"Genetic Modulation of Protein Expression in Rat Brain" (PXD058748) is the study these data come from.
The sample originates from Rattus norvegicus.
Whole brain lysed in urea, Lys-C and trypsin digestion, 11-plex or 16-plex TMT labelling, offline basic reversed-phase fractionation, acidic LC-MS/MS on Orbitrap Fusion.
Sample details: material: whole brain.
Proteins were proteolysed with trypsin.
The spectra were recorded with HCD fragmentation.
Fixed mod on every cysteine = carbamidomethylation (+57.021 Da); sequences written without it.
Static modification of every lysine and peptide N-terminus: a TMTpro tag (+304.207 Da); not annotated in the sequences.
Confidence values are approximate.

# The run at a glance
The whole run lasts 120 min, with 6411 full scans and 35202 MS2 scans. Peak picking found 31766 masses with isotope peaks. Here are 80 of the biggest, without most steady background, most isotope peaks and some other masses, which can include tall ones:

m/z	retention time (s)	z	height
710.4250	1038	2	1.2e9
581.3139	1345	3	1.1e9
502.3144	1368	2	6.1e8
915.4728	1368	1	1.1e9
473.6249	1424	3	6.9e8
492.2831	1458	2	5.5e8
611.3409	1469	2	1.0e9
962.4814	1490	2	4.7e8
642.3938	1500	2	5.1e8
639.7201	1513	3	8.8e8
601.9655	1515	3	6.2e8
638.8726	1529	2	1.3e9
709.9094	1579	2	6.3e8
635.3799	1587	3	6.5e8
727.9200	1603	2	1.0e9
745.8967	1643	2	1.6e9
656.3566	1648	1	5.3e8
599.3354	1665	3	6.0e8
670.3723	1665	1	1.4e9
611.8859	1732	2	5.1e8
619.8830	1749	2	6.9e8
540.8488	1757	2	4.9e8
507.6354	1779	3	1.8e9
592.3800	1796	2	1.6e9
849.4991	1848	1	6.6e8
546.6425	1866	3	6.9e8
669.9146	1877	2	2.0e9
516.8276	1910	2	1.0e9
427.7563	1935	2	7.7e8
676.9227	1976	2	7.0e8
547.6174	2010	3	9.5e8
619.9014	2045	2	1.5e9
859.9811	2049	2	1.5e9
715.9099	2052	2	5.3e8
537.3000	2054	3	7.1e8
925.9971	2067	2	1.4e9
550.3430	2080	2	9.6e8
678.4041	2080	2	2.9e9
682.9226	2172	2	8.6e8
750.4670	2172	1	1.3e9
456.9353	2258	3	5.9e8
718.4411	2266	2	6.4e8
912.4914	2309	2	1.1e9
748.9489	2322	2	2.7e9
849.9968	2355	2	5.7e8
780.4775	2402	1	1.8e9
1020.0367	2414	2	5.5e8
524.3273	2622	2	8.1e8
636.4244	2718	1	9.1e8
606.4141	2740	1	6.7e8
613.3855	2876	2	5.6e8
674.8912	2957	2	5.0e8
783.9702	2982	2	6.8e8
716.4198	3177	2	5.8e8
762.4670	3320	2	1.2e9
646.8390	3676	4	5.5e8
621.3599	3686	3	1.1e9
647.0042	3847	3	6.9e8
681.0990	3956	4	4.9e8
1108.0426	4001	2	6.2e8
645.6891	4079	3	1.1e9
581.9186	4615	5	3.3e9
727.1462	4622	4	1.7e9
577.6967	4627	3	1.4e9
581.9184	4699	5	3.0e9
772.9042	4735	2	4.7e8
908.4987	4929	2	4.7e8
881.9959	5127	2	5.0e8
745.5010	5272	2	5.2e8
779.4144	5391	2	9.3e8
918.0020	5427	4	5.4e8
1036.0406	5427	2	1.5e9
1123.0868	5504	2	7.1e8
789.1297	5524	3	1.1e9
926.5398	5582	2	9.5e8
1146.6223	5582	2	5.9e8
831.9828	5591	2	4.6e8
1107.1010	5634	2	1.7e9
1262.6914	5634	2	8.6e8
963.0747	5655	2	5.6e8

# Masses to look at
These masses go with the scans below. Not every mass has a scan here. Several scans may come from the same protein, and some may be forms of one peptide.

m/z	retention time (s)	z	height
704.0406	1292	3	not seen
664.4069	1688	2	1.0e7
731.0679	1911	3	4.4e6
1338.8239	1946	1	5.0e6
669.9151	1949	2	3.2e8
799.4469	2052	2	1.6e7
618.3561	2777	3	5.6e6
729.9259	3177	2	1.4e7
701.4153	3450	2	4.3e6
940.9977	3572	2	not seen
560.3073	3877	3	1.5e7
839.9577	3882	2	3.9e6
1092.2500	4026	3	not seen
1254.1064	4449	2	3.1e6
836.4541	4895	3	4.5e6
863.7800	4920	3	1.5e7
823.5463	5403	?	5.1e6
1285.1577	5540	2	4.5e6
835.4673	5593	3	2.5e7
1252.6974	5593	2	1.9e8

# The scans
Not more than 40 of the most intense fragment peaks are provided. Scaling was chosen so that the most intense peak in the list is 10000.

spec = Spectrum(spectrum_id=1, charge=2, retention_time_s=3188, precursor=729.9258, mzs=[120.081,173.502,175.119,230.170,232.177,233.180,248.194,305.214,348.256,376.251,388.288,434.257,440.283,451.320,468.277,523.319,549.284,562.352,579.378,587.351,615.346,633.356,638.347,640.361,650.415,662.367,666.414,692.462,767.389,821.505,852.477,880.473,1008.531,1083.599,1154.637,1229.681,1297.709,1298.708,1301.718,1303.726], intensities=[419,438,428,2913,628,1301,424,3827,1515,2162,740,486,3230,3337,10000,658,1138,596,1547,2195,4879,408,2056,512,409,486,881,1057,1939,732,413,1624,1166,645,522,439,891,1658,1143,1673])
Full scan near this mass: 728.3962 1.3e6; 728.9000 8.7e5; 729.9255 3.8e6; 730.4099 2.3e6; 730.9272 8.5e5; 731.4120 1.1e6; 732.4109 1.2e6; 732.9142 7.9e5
Leading candidate: AFDELQK
Confidence: 0.99
From: Cytoskeleton-associated protein 4 (Ckap4, D3ZH41)
Explained peaks: {"cleaved tag": 305.214, "y_1": 451.320, "b_1": 376.251, "b_3": 638.347, "b_4": 767.389, "b_5": 880.473, "y_2": 579.378, "a_1": 348.256, "b_6": 1008.531, "y_3": 692.462, "y_4": 821.505, "b_2": 523.319, "y_6": 1083.599, "y_2-NH3": 562.352, "immonium F": 120.081, "a_5": 852.477}

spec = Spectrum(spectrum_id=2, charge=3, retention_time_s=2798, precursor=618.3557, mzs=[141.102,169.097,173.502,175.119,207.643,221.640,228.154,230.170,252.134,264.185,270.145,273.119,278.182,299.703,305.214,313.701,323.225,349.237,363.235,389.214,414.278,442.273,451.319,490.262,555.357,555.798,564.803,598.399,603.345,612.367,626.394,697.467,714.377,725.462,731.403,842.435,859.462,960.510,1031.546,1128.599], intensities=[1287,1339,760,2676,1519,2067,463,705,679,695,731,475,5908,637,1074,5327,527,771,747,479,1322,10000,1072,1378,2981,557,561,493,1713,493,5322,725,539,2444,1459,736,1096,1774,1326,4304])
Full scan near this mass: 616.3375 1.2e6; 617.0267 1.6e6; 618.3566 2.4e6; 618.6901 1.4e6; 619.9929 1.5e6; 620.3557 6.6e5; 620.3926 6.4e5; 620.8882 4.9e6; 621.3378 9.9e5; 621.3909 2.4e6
Leading candidate: HLAVPATQQLTVDR
Confidence: 0.99
From: Nidogen-2 (Nid2, B5DFC9)
Explained peaks: {"b_1": 442.273, "b_2²⁺": 278.182, "b_3²⁺": 313.701, "b_3": 626.394, "y_10": 1128.599, "b_2": 555.357, "y_1": 175.119, "b_4": 725.462, "b_1²⁺": 221.640, "y_8": 960.510, "y_5": 603.345, "y_6": 731.403, "y_4": 490.262, "int. PA": 169.097, "y_9": 1031.546, "a_1": 414.278, "int. PA-CO": 141.102, "y_7": 859.462, "cleaved tag": 305.214, "b_4²⁺": 363.235, "y_7-NH3": 842.435, "int. PAT": 270.145, "a_4": 697.467, "int. PAT-H2O": 252.134, "y_10²⁺": 564.803, "y_10-H2O²⁺": 555.798, "y_6-NH3": 714.377, "a_3": 598.399, "y_3": 389.214, "y_2-NH3": 273.119}

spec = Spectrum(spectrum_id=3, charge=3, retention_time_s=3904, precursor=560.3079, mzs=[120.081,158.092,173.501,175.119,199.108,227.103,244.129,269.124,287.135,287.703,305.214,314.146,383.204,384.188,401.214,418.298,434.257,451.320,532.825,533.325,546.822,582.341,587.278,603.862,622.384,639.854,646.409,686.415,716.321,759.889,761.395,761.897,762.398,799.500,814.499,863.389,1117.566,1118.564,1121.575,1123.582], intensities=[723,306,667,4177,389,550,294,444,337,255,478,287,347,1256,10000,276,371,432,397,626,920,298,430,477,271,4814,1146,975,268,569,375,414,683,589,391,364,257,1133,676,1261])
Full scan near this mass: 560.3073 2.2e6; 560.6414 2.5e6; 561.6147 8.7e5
Leading candidate: LRELFEADPER
Confidence: 0.99
From: Glucose-6-phosphate isomerase (Gpi, Q6P6V0)
Explained peaks: {"y_3": 401.214, "b_8²⁺": 639.854, "y_1": 175.119, "y_3-NH3": 384.188, "b_3-NH3": 686.415, "b_6²⁺": 546.822, "immonium F": 120.081, "b_4-NH3": 799.500, "int. PE": 227.103, "cleaved tag": 305.214, "y_5": 587.278, "int. PE-CO": 199.108, "y_7": 863.389, "y_3-H2O": 383.204, "y_2-NH3": 287.135, "y_1-NH3": 158.092, "b_7²⁺": 582.341, "b_1": 418.298, "y_6": 716.321, "b_2²⁺": 287.703}

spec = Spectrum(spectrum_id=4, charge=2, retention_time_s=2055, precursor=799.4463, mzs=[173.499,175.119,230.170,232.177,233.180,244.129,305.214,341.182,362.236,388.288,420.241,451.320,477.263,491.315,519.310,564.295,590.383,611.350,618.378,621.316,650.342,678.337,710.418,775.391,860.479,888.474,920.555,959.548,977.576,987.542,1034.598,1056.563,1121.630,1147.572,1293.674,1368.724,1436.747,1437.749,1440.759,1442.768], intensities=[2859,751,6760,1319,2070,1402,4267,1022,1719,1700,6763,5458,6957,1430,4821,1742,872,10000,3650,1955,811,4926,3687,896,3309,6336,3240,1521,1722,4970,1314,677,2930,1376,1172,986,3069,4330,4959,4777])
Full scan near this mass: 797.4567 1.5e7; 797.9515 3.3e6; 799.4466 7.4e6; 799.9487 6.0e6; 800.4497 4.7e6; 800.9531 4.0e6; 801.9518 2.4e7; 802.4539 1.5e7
Leading candidate: GDSGGPLVCK
Confidence: 0.99
From: Complement factor I (Cfi, Q9WUW3) (or a close relative)
Explained peaks: {"y_2": 611.350, "b_2": 477.263, "b_7": 888.474, "y_1": 451.320, "b_8": 987.542, "b_5": 678.337, "cleaved tag": 305.214, "y_3": 710.418, "a_7": 860.479, "y_5": 920.555, "y_8": 1121.630, "b_4": 621.316, "b_3": 564.295, "y_6": 977.576, "b_1": 362.236, "a_8": 959.548, "b_9": 1147.572, "y_7": 1034.598, "b_6": 775.391, "a_5": 650.342}

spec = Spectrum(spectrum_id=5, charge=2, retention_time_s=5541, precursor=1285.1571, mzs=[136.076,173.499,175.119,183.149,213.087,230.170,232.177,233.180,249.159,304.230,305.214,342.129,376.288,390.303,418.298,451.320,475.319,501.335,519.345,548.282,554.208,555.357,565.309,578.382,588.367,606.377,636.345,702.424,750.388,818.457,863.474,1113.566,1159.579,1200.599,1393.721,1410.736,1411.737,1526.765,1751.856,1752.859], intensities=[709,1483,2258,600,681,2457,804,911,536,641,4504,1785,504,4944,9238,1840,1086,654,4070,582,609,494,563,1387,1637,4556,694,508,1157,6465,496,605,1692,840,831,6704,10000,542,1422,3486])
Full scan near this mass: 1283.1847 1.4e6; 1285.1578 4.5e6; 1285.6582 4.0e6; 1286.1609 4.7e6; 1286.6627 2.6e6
Leading candidate: LTSPDPEDPLSSYINANYIR
Confidence: 0.99
From: Tyrosine-protein phosphatase non-receptor type 5 (Ptpn5, P35234)
Explained peaks: {"y_12+i": 1411.737, "b_1": 418.298, "y_12": 1410.736, "b_5": 818.457, "a_1": 390.303, "b_3": 606.377, "cleaved tag": 305.214, "b_2": 519.345, "y_1": 175.119, "int. DPE": 342.129, "b_8": 1159.579, "b_3-H2O": 588.367, "y_15": 1751.856, "a_3": 578.382, "y_6": 750.388, "y_10": 1200.599, "y_12-NH3": 1393.721, "immonium Y": 136.076, "y_5": 636.345, "int. PD": 213.087, "b_2-H2O": 501.335, "int. PDPED": 554.208, "y_9": 1113.566, "y_4-NH3": 548.282, "y_4": 565.309, "y_7": 863.474}

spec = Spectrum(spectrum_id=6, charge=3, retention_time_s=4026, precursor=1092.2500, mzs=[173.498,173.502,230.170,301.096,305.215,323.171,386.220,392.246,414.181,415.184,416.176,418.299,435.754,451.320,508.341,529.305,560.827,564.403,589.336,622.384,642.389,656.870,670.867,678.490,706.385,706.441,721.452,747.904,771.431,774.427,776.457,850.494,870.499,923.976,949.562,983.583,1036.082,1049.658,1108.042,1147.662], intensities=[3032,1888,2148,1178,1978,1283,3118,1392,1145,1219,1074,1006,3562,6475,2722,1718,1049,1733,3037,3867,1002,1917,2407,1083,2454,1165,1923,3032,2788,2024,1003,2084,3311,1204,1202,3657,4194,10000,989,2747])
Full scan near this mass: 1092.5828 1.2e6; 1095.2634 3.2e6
Leading candidate: SHIEVIHGYATFADGPQPTVEVNGK
Confidence: 0.99
From: Glutathione reductase (Gsr, A0A8I6A0A3)
Explained peaks: {"y_1": 451.320, "y_3": 622.384, "b_6": 983.583, "b_5²⁺": 435.754, "b_5": 870.499, "b_4²⁺": 386.220, "b_8²⁺": 589.336, "b_11-H2O²⁺": 747.904, "b_4": 771.431, "y_8": 1147.662, "y_2": 508.341, "b_10²⁺": 706.385, "b_9²⁺": 670.867, "y_5": 850.494, "cleaved tag": 305.215, "y_4": 721.452, "b_2": 529.305, "b_1": 392.246, "int. PQP": 323.171, "y_15-NH3²⁺": 923.976, "y_6": 949.562, "b_7²⁺": 560.827, "b_3": 642.389}

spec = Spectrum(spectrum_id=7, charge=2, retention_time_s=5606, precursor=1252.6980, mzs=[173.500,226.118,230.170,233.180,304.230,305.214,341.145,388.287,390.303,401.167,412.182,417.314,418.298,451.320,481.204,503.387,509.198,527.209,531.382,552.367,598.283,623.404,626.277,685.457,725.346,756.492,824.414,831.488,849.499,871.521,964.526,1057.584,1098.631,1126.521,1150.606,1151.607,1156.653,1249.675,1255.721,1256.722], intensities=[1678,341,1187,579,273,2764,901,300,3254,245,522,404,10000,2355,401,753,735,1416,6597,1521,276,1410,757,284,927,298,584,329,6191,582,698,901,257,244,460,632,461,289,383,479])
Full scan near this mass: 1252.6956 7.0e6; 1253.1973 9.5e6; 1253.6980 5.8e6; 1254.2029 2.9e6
Leading candidate: IIPGADADVVVWDPEATK
Confidence: 0.99
From: Dihydropyrimidinase-related protein 5 (Dpysl5, Q9JHU0)
Explained peaks: {"b_1": 418.298, "b_2": 531.382, "y_5": 849.499, "a_1": 390.303, "cleaved tag": 305.214, "y_1": 451.320, "y_2": 552.367, "int. PGADAD": 527.209, "y_3": 623.404, "b_8": 1057.584, "int. PGAD": 341.145, "a_2": 503.387, "y_6": 964.526, "y_7+i": 1151.607, "b_6": 871.521, "int. PGADA": 412.182, "b_10+i": 1256.722, "b_9": 1156.653, "y_7": 1150.606, "b_10": 1255.721, "int. PGA": 226.118, "y_5-H2O": 831.488, "b_5": 756.492, "y_8": 1249.675, "b_4": 685.457, "int. DADV": 401.167}

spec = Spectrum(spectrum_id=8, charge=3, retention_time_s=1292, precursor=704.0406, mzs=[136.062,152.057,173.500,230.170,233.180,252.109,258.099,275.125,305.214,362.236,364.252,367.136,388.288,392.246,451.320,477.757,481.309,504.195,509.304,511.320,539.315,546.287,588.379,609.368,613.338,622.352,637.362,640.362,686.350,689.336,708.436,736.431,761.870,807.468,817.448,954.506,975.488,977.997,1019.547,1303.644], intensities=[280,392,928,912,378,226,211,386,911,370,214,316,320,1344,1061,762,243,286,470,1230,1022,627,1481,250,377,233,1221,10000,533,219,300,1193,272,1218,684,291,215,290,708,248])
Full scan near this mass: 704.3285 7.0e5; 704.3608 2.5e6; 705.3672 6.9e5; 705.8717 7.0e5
Leading candidate: GFQVAPDHHNDHK
Confidence: 0.99
From: Aconitase 1 (Aco1, A0A8I5ZLC2)
Explained peaks: {"y_2": 588.379, "b_3": 637.362, "b_5": 807.468, "b_4": 736.431, "y_1": 451.320, "cleaved tag": 305.214, "y_5²⁺": 477.757, "b_7": 1019.547, "y_4": 817.448, "y_6²⁺": 546.287, "b_2": 509.304, "b_1": 362.236, "int. HND": 367.136, "a_4": 708.436, "y_5": 954.506, "int. DHHN": 504.195, "b_11²⁺": 761.870, "a_3": 609.368, "y_8": 1303.644, "a_2": 481.309}

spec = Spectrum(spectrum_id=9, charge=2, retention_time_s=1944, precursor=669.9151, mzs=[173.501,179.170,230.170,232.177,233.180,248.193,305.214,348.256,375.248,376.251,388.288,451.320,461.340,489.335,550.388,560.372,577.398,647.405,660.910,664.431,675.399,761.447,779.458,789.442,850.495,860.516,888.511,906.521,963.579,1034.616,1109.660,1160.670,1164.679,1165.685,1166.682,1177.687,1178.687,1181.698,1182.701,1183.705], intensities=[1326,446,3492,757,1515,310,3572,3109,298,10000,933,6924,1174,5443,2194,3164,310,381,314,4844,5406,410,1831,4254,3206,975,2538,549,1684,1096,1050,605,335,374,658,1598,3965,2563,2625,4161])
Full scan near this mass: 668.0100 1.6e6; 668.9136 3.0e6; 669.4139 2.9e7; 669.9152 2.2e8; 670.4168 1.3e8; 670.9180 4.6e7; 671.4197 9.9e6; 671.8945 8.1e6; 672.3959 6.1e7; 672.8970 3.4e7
Leading candidate: AIADNVK
Confidence: 0.99
From: Triosephosphate isomerase (Tpi1, P48500)
Explained peaks: {"b_1": 376.251, "y_1": 451.320, "b_2": 489.335, "b_4": 675.399, "y_3": 664.431, "b_5": 789.442, "cleaved tag": 305.214, "y_5": 850.495, "b_3": 560.372, "a_1": 348.256, "b_6": 888.511, "y_2": 550.388, "y_4": 779.458, "y_6": 963.579, "a_2": 461.340, "a_6": 860.516, "y_4-H2O": 761.447, "y_3-NH3": 647.405, "p-H2O²⁺": 660.910}

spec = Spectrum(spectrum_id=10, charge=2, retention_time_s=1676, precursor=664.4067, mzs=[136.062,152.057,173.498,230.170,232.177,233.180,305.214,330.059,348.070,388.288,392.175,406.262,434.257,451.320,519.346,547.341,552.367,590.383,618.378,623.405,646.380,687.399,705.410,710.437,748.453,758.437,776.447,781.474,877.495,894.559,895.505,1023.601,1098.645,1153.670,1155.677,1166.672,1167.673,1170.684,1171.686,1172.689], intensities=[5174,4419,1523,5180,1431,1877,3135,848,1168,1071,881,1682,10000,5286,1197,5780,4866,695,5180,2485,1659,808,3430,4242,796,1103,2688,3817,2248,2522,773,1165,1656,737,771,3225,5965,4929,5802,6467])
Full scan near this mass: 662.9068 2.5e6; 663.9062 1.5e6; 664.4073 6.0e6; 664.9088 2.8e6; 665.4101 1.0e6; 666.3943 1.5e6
Leading candidate: ELASATK
Confidence: 0.99
From: MICOS complex subunit (Apool, A6IV95)
Explained peaks: {"b_1": 434.257, "b_2": 547.341, "y_1": 451.320, "b_3": 618.378, "y_2": 552.367, "y_4": 710.437, "y_5": 781.474, "b_4": 705.410, "cleaved tag": 305.214, "b_5": 776.447, "y_6": 894.559, "y_3": 623.405, "b_6": 877.495, "a_1": 406.262, "a_2": 519.346, "b_5-H2O": 758.437, "b_4-H2O": 687.399, "a_5": 748.453, "a_3": 590.383}

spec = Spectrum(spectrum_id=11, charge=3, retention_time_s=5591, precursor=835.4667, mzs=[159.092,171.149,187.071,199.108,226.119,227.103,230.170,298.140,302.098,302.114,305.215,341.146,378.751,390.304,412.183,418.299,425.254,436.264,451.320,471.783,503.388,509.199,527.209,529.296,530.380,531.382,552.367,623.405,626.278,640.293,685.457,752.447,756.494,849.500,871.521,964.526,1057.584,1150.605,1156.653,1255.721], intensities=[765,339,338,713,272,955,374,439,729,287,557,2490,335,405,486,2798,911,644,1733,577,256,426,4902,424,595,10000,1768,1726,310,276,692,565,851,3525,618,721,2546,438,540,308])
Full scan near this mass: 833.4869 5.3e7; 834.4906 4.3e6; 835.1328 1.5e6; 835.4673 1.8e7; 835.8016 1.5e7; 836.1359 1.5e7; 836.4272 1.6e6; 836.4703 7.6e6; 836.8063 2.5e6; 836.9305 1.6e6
Same neutral mass as scan 7, at another charge and at about the same time. Shared peaks include scan 7's b_9, b_10, y_1, y_2, y_3, y_5, y_6 and y_7.
Leading candidate: IIPGADADVVVWDPEATK
Confidence: 0.99
From: Dihydropyrimidinase-related protein 5 (Dpysl5, Q9JHU0)
Explained peaks: {"b_2": 531.382, "int. PGADAD": 527.209, "y_5": 849.500, "b_1": 418.299, "b_8": 1057.584, "int. PGAD": 341.146, "y_2": 552.367, "y_1": 451.320, "y_3": 623.405, "int. PE": 227.103, "y_5²⁺": 425.254, "b_5": 756.494, "immonium W": 159.092, "int. DAD": 302.098, "y_6": 964.526, "int. PE-CO": 199.108, "b_4": 685.457, "b_6": 871.521, "y_4": 752.447, "cleaved tag": 305.215, "b_9": 1156.653, "int. PGADA": 412.183, "int. PEA": 298.140, "y_7": 1150.605, "a_1": 390.304, "int. AD": 187.071, "b_10": 1255.721, "int. WD": 302.114, "int. PGA": 226.119, "a_2": 503.388}

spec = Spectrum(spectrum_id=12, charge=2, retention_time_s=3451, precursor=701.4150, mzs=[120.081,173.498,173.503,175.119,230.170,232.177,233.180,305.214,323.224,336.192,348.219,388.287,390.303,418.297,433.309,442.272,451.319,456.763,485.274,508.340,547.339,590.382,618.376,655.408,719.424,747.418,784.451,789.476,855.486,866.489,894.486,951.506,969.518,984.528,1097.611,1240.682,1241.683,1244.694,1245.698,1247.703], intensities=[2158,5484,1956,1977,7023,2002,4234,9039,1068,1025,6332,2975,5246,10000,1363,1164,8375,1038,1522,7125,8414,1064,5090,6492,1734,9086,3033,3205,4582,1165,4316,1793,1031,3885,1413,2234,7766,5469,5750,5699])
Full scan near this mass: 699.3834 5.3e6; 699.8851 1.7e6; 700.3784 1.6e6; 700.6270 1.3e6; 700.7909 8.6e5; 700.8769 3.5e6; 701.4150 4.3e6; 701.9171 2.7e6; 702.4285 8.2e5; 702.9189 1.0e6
Leading candidate: LEAEFGK
Confidence: 0.99
From: Selenocysteine lyase (Scly, Q68FT9)
Explained peaks: {"b_1": 418.297, "b_4": 747.418, "cleaved tag": 305.214, "b_2": 547.339, "y_1": 451.319, "y_2": 508.340, "y_3": 655.408, "a_1": 390.303, "b_3": 618.376, "y_5": 855.486, "b_5": 894.486, "y_6": 984.528, "y_4": 784.451, "immonium F": 120.081, "b_6": 951.506, "a_4": 719.424, "y_1-H2O": 433.309, "a_5": 866.489, "a_3": 590.382}

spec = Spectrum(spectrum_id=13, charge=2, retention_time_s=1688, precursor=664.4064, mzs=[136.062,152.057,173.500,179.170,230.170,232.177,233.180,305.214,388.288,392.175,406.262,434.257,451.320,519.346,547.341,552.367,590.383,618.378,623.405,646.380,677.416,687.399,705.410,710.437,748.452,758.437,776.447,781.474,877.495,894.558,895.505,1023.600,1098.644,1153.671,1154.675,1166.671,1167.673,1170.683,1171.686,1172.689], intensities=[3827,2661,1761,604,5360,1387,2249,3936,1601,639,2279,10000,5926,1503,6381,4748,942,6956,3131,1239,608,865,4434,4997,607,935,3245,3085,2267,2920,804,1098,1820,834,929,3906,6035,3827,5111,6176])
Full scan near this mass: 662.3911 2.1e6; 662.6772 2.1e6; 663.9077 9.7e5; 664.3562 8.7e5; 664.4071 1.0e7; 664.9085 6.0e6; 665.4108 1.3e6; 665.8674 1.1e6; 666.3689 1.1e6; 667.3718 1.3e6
The same precursor as scan 10 and at about the same time. Shared peaks include scan 10's b_5, b_6, y_1, y_2, y_3, y_4, y_5 and y_6.
Leading candidate: ELASATK
Confidence: 0.99
From: MICOS complex subunit (Apool, A6IV95)
Explained peaks: {"b_1": 434.257, "b_3": 618.378, "b_2": 547.341, "y_1": 451.320, "y_4": 710.437, "y_2": 552.367, "b_4": 705.410, "cleaved tag": 305.214, "b_5": 776.447, "y_3": 623.405, "y_5": 781.474, "y_6": 894.558, "a_1": 406.262, "b_6": 877.495, "a_2": 519.346, "a_3": 590.383, "b_5-H2O": 758.437, "b_4-H2O": 687.399, "a_4": 677.416, "a_5": 748.452}

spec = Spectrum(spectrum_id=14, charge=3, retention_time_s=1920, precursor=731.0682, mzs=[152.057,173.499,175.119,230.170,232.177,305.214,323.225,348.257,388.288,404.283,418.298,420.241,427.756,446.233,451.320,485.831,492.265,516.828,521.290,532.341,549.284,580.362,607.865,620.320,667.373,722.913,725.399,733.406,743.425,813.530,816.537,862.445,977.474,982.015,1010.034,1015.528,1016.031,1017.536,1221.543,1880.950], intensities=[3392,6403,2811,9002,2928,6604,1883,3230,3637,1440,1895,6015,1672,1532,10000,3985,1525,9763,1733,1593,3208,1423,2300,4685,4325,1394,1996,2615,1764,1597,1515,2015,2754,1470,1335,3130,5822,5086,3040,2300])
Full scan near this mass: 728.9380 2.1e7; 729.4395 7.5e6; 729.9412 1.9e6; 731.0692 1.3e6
Leading candidate: DEALEDEDSKK
Confidence: 0.99
From: Eukaryotic translation initiation factor 2 subunit 2 (Eif2s2, A6KI11)
Explained peaks: {"y_1": 451.320, "cleaved tag": 305.214, "b_1": 420.241, "b_3": 620.320, "y_3²⁺": 485.831, "b_2": 549.284, "b_8": 1221.543, "b_6": 977.474, "b_4": 733.406, "y_5²⁺": 607.865, "b_5": 862.445, "p-NH3³⁺": 725.399, "a_2": 521.290}

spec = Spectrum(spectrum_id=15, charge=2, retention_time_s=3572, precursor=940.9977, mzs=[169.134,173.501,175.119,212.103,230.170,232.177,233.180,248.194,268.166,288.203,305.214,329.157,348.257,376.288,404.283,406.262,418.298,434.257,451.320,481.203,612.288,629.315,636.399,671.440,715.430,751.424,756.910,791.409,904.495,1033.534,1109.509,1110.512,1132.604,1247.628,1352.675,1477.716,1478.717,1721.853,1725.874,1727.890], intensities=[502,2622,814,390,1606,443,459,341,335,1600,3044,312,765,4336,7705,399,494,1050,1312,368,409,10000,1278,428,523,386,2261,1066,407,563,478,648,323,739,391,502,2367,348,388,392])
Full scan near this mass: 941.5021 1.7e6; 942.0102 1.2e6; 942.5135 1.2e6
Leading candidate: VPVATPNPGDPWNGR
Confidence: 0.90
From: E3 ubiquitin-protein ligase CBL (Cbl, A0A8I6G3R2)
Explained peaks: {"y_5": 629.315, "b_1": 404.283, "a_1": 376.288, "cleaved tag": 305.214, "y_1": 175.119, "y_10+i": 1110.512, "y_14": 1477.716, "y_10": 1109.509, "b_4": 671.440, "y_5-NH3": 612.288, "int. PN": 212.103, "int. PNPGD": 481.203, "int. PVA": 268.166, "y_3-NH3": 329.157}

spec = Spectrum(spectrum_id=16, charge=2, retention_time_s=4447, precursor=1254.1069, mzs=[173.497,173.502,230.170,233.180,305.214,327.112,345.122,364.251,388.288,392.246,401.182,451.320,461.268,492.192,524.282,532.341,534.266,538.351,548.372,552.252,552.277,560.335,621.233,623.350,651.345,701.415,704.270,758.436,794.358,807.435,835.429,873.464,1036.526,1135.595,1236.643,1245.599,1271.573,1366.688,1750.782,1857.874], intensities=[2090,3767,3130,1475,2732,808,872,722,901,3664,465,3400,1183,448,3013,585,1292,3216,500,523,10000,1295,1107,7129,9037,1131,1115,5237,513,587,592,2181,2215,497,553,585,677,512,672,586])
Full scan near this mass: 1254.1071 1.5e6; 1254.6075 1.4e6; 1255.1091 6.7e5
Leading candidate: SCVPSCFETVYDGYSK
Confidence: 0.99
From: Ly-6/neurotoxin-like protein 1 (Lynx1, D4A6F2)
Explained peaks: {"b_2": 552.277, "b_3": 651.345, "a_3": 623.350, "y_4": 758.436, "b_1": 392.246, "y_1": 451.320, "y_2": 538.351, "a_2": 524.282, "cleaved tag": 305.214, "y_6": 1036.526, "y_5": 873.464, "b_2-H2O": 534.266, "y_3": 701.415, "int. PSCFE": 621.233, "int. PSC": 345.122, "int. PSC-H2O": 327.112, "a_1": 364.251, "b_8": 1271.573, "b_5": 835.429, "a_5": 807.435, "p-NH3²⁺": 1245.599, "y_8": 1236.643, "y_7": 1135.595, "int. PSCF": 492.192}

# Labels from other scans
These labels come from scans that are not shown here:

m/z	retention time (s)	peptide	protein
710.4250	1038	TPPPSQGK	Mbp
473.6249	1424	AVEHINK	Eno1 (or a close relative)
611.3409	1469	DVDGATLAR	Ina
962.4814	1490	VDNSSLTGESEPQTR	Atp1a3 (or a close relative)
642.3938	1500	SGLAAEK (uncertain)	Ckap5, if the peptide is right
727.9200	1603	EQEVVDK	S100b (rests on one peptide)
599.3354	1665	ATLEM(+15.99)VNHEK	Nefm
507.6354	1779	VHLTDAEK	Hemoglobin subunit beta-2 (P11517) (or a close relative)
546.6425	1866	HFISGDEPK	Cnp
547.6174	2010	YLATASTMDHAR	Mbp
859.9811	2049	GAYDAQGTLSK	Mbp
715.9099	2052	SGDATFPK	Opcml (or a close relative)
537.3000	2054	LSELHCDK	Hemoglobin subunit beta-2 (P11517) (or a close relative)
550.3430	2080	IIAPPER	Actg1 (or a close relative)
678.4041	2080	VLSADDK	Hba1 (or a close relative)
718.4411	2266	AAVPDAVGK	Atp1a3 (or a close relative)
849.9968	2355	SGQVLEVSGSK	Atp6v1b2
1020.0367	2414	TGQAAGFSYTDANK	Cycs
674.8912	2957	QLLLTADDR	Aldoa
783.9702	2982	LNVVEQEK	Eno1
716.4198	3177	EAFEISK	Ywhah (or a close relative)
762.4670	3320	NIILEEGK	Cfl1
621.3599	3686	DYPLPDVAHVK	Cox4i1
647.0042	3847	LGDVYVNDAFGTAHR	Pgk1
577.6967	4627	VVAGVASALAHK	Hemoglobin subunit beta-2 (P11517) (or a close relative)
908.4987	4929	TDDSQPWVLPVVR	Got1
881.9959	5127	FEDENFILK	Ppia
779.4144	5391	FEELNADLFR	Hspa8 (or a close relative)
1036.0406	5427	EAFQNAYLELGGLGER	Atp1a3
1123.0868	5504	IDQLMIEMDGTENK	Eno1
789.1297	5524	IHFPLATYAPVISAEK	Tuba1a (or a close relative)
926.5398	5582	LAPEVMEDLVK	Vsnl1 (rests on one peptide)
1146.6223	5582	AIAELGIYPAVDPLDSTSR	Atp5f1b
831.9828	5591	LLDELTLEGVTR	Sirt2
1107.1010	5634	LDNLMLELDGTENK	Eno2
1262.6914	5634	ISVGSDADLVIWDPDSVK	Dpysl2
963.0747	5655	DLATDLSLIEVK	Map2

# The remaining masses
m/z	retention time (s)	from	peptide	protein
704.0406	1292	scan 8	GFQVAPDHHNDHK	Aco1
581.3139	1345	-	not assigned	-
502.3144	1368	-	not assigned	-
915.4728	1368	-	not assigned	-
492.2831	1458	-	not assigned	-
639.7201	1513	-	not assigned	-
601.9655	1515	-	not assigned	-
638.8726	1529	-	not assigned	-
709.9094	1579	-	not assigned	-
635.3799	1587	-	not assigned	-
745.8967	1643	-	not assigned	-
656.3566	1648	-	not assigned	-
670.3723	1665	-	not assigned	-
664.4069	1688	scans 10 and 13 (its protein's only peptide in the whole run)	ELASATK	Apool (rests on one peptide)
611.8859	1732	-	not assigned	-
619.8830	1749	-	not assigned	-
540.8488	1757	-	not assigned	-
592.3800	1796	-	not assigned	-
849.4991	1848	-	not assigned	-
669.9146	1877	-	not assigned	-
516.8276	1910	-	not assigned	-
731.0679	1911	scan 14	DEALEDEDSKK	Eif2s2
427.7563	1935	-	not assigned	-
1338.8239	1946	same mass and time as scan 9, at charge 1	AIADNVK	Tpi1
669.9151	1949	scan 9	AIADNVK	Tpi1
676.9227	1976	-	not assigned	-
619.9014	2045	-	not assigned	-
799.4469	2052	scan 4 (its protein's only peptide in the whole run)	GDSGGPLVCK	Cfi (or a close relative) (rests on one peptide)
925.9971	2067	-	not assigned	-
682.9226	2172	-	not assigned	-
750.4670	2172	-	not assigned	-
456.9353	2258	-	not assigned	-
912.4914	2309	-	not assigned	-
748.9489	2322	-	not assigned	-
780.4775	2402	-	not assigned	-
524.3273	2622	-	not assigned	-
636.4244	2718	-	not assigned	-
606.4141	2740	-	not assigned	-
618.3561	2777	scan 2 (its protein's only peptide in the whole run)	HLAVPATQQLTVDR	Nid2 (rests on one peptide)
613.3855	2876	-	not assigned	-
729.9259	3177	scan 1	AFDELQK	Ckap4
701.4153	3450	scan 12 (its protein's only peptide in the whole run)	LEAEFGK	Scly (rests on one peptide)
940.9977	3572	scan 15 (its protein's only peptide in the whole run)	VPVATPNPGDPWNGR	Cbl (rests on one peptide)
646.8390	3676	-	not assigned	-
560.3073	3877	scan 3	LRELFEADPER	Gpi
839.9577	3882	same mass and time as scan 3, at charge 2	LRELFEADPER	Gpi
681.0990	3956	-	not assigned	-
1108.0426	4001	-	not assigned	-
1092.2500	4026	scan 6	SHIEVIHGYATFADGPQPTVEVNGK	Gsr
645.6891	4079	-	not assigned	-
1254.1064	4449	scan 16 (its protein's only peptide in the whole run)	SCVPSCFETVYDGYSK	Lynx1 (rests on one peptide)
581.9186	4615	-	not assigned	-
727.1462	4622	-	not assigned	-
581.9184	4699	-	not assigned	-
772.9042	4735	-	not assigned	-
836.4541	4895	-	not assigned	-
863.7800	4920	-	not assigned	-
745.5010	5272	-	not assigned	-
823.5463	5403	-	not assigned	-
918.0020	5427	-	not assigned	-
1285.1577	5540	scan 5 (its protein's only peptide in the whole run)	LTSPDPEDPLSSYINANYIR	Ptpn5 (rests on one peptide)
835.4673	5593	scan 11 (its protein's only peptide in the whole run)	IIPGADADVVVWDPEATK	Dpysl5 (rests on one peptide)
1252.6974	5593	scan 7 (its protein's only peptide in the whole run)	IIPGADADVVVWDPEATK	Dpysl5 (rests on one peptide)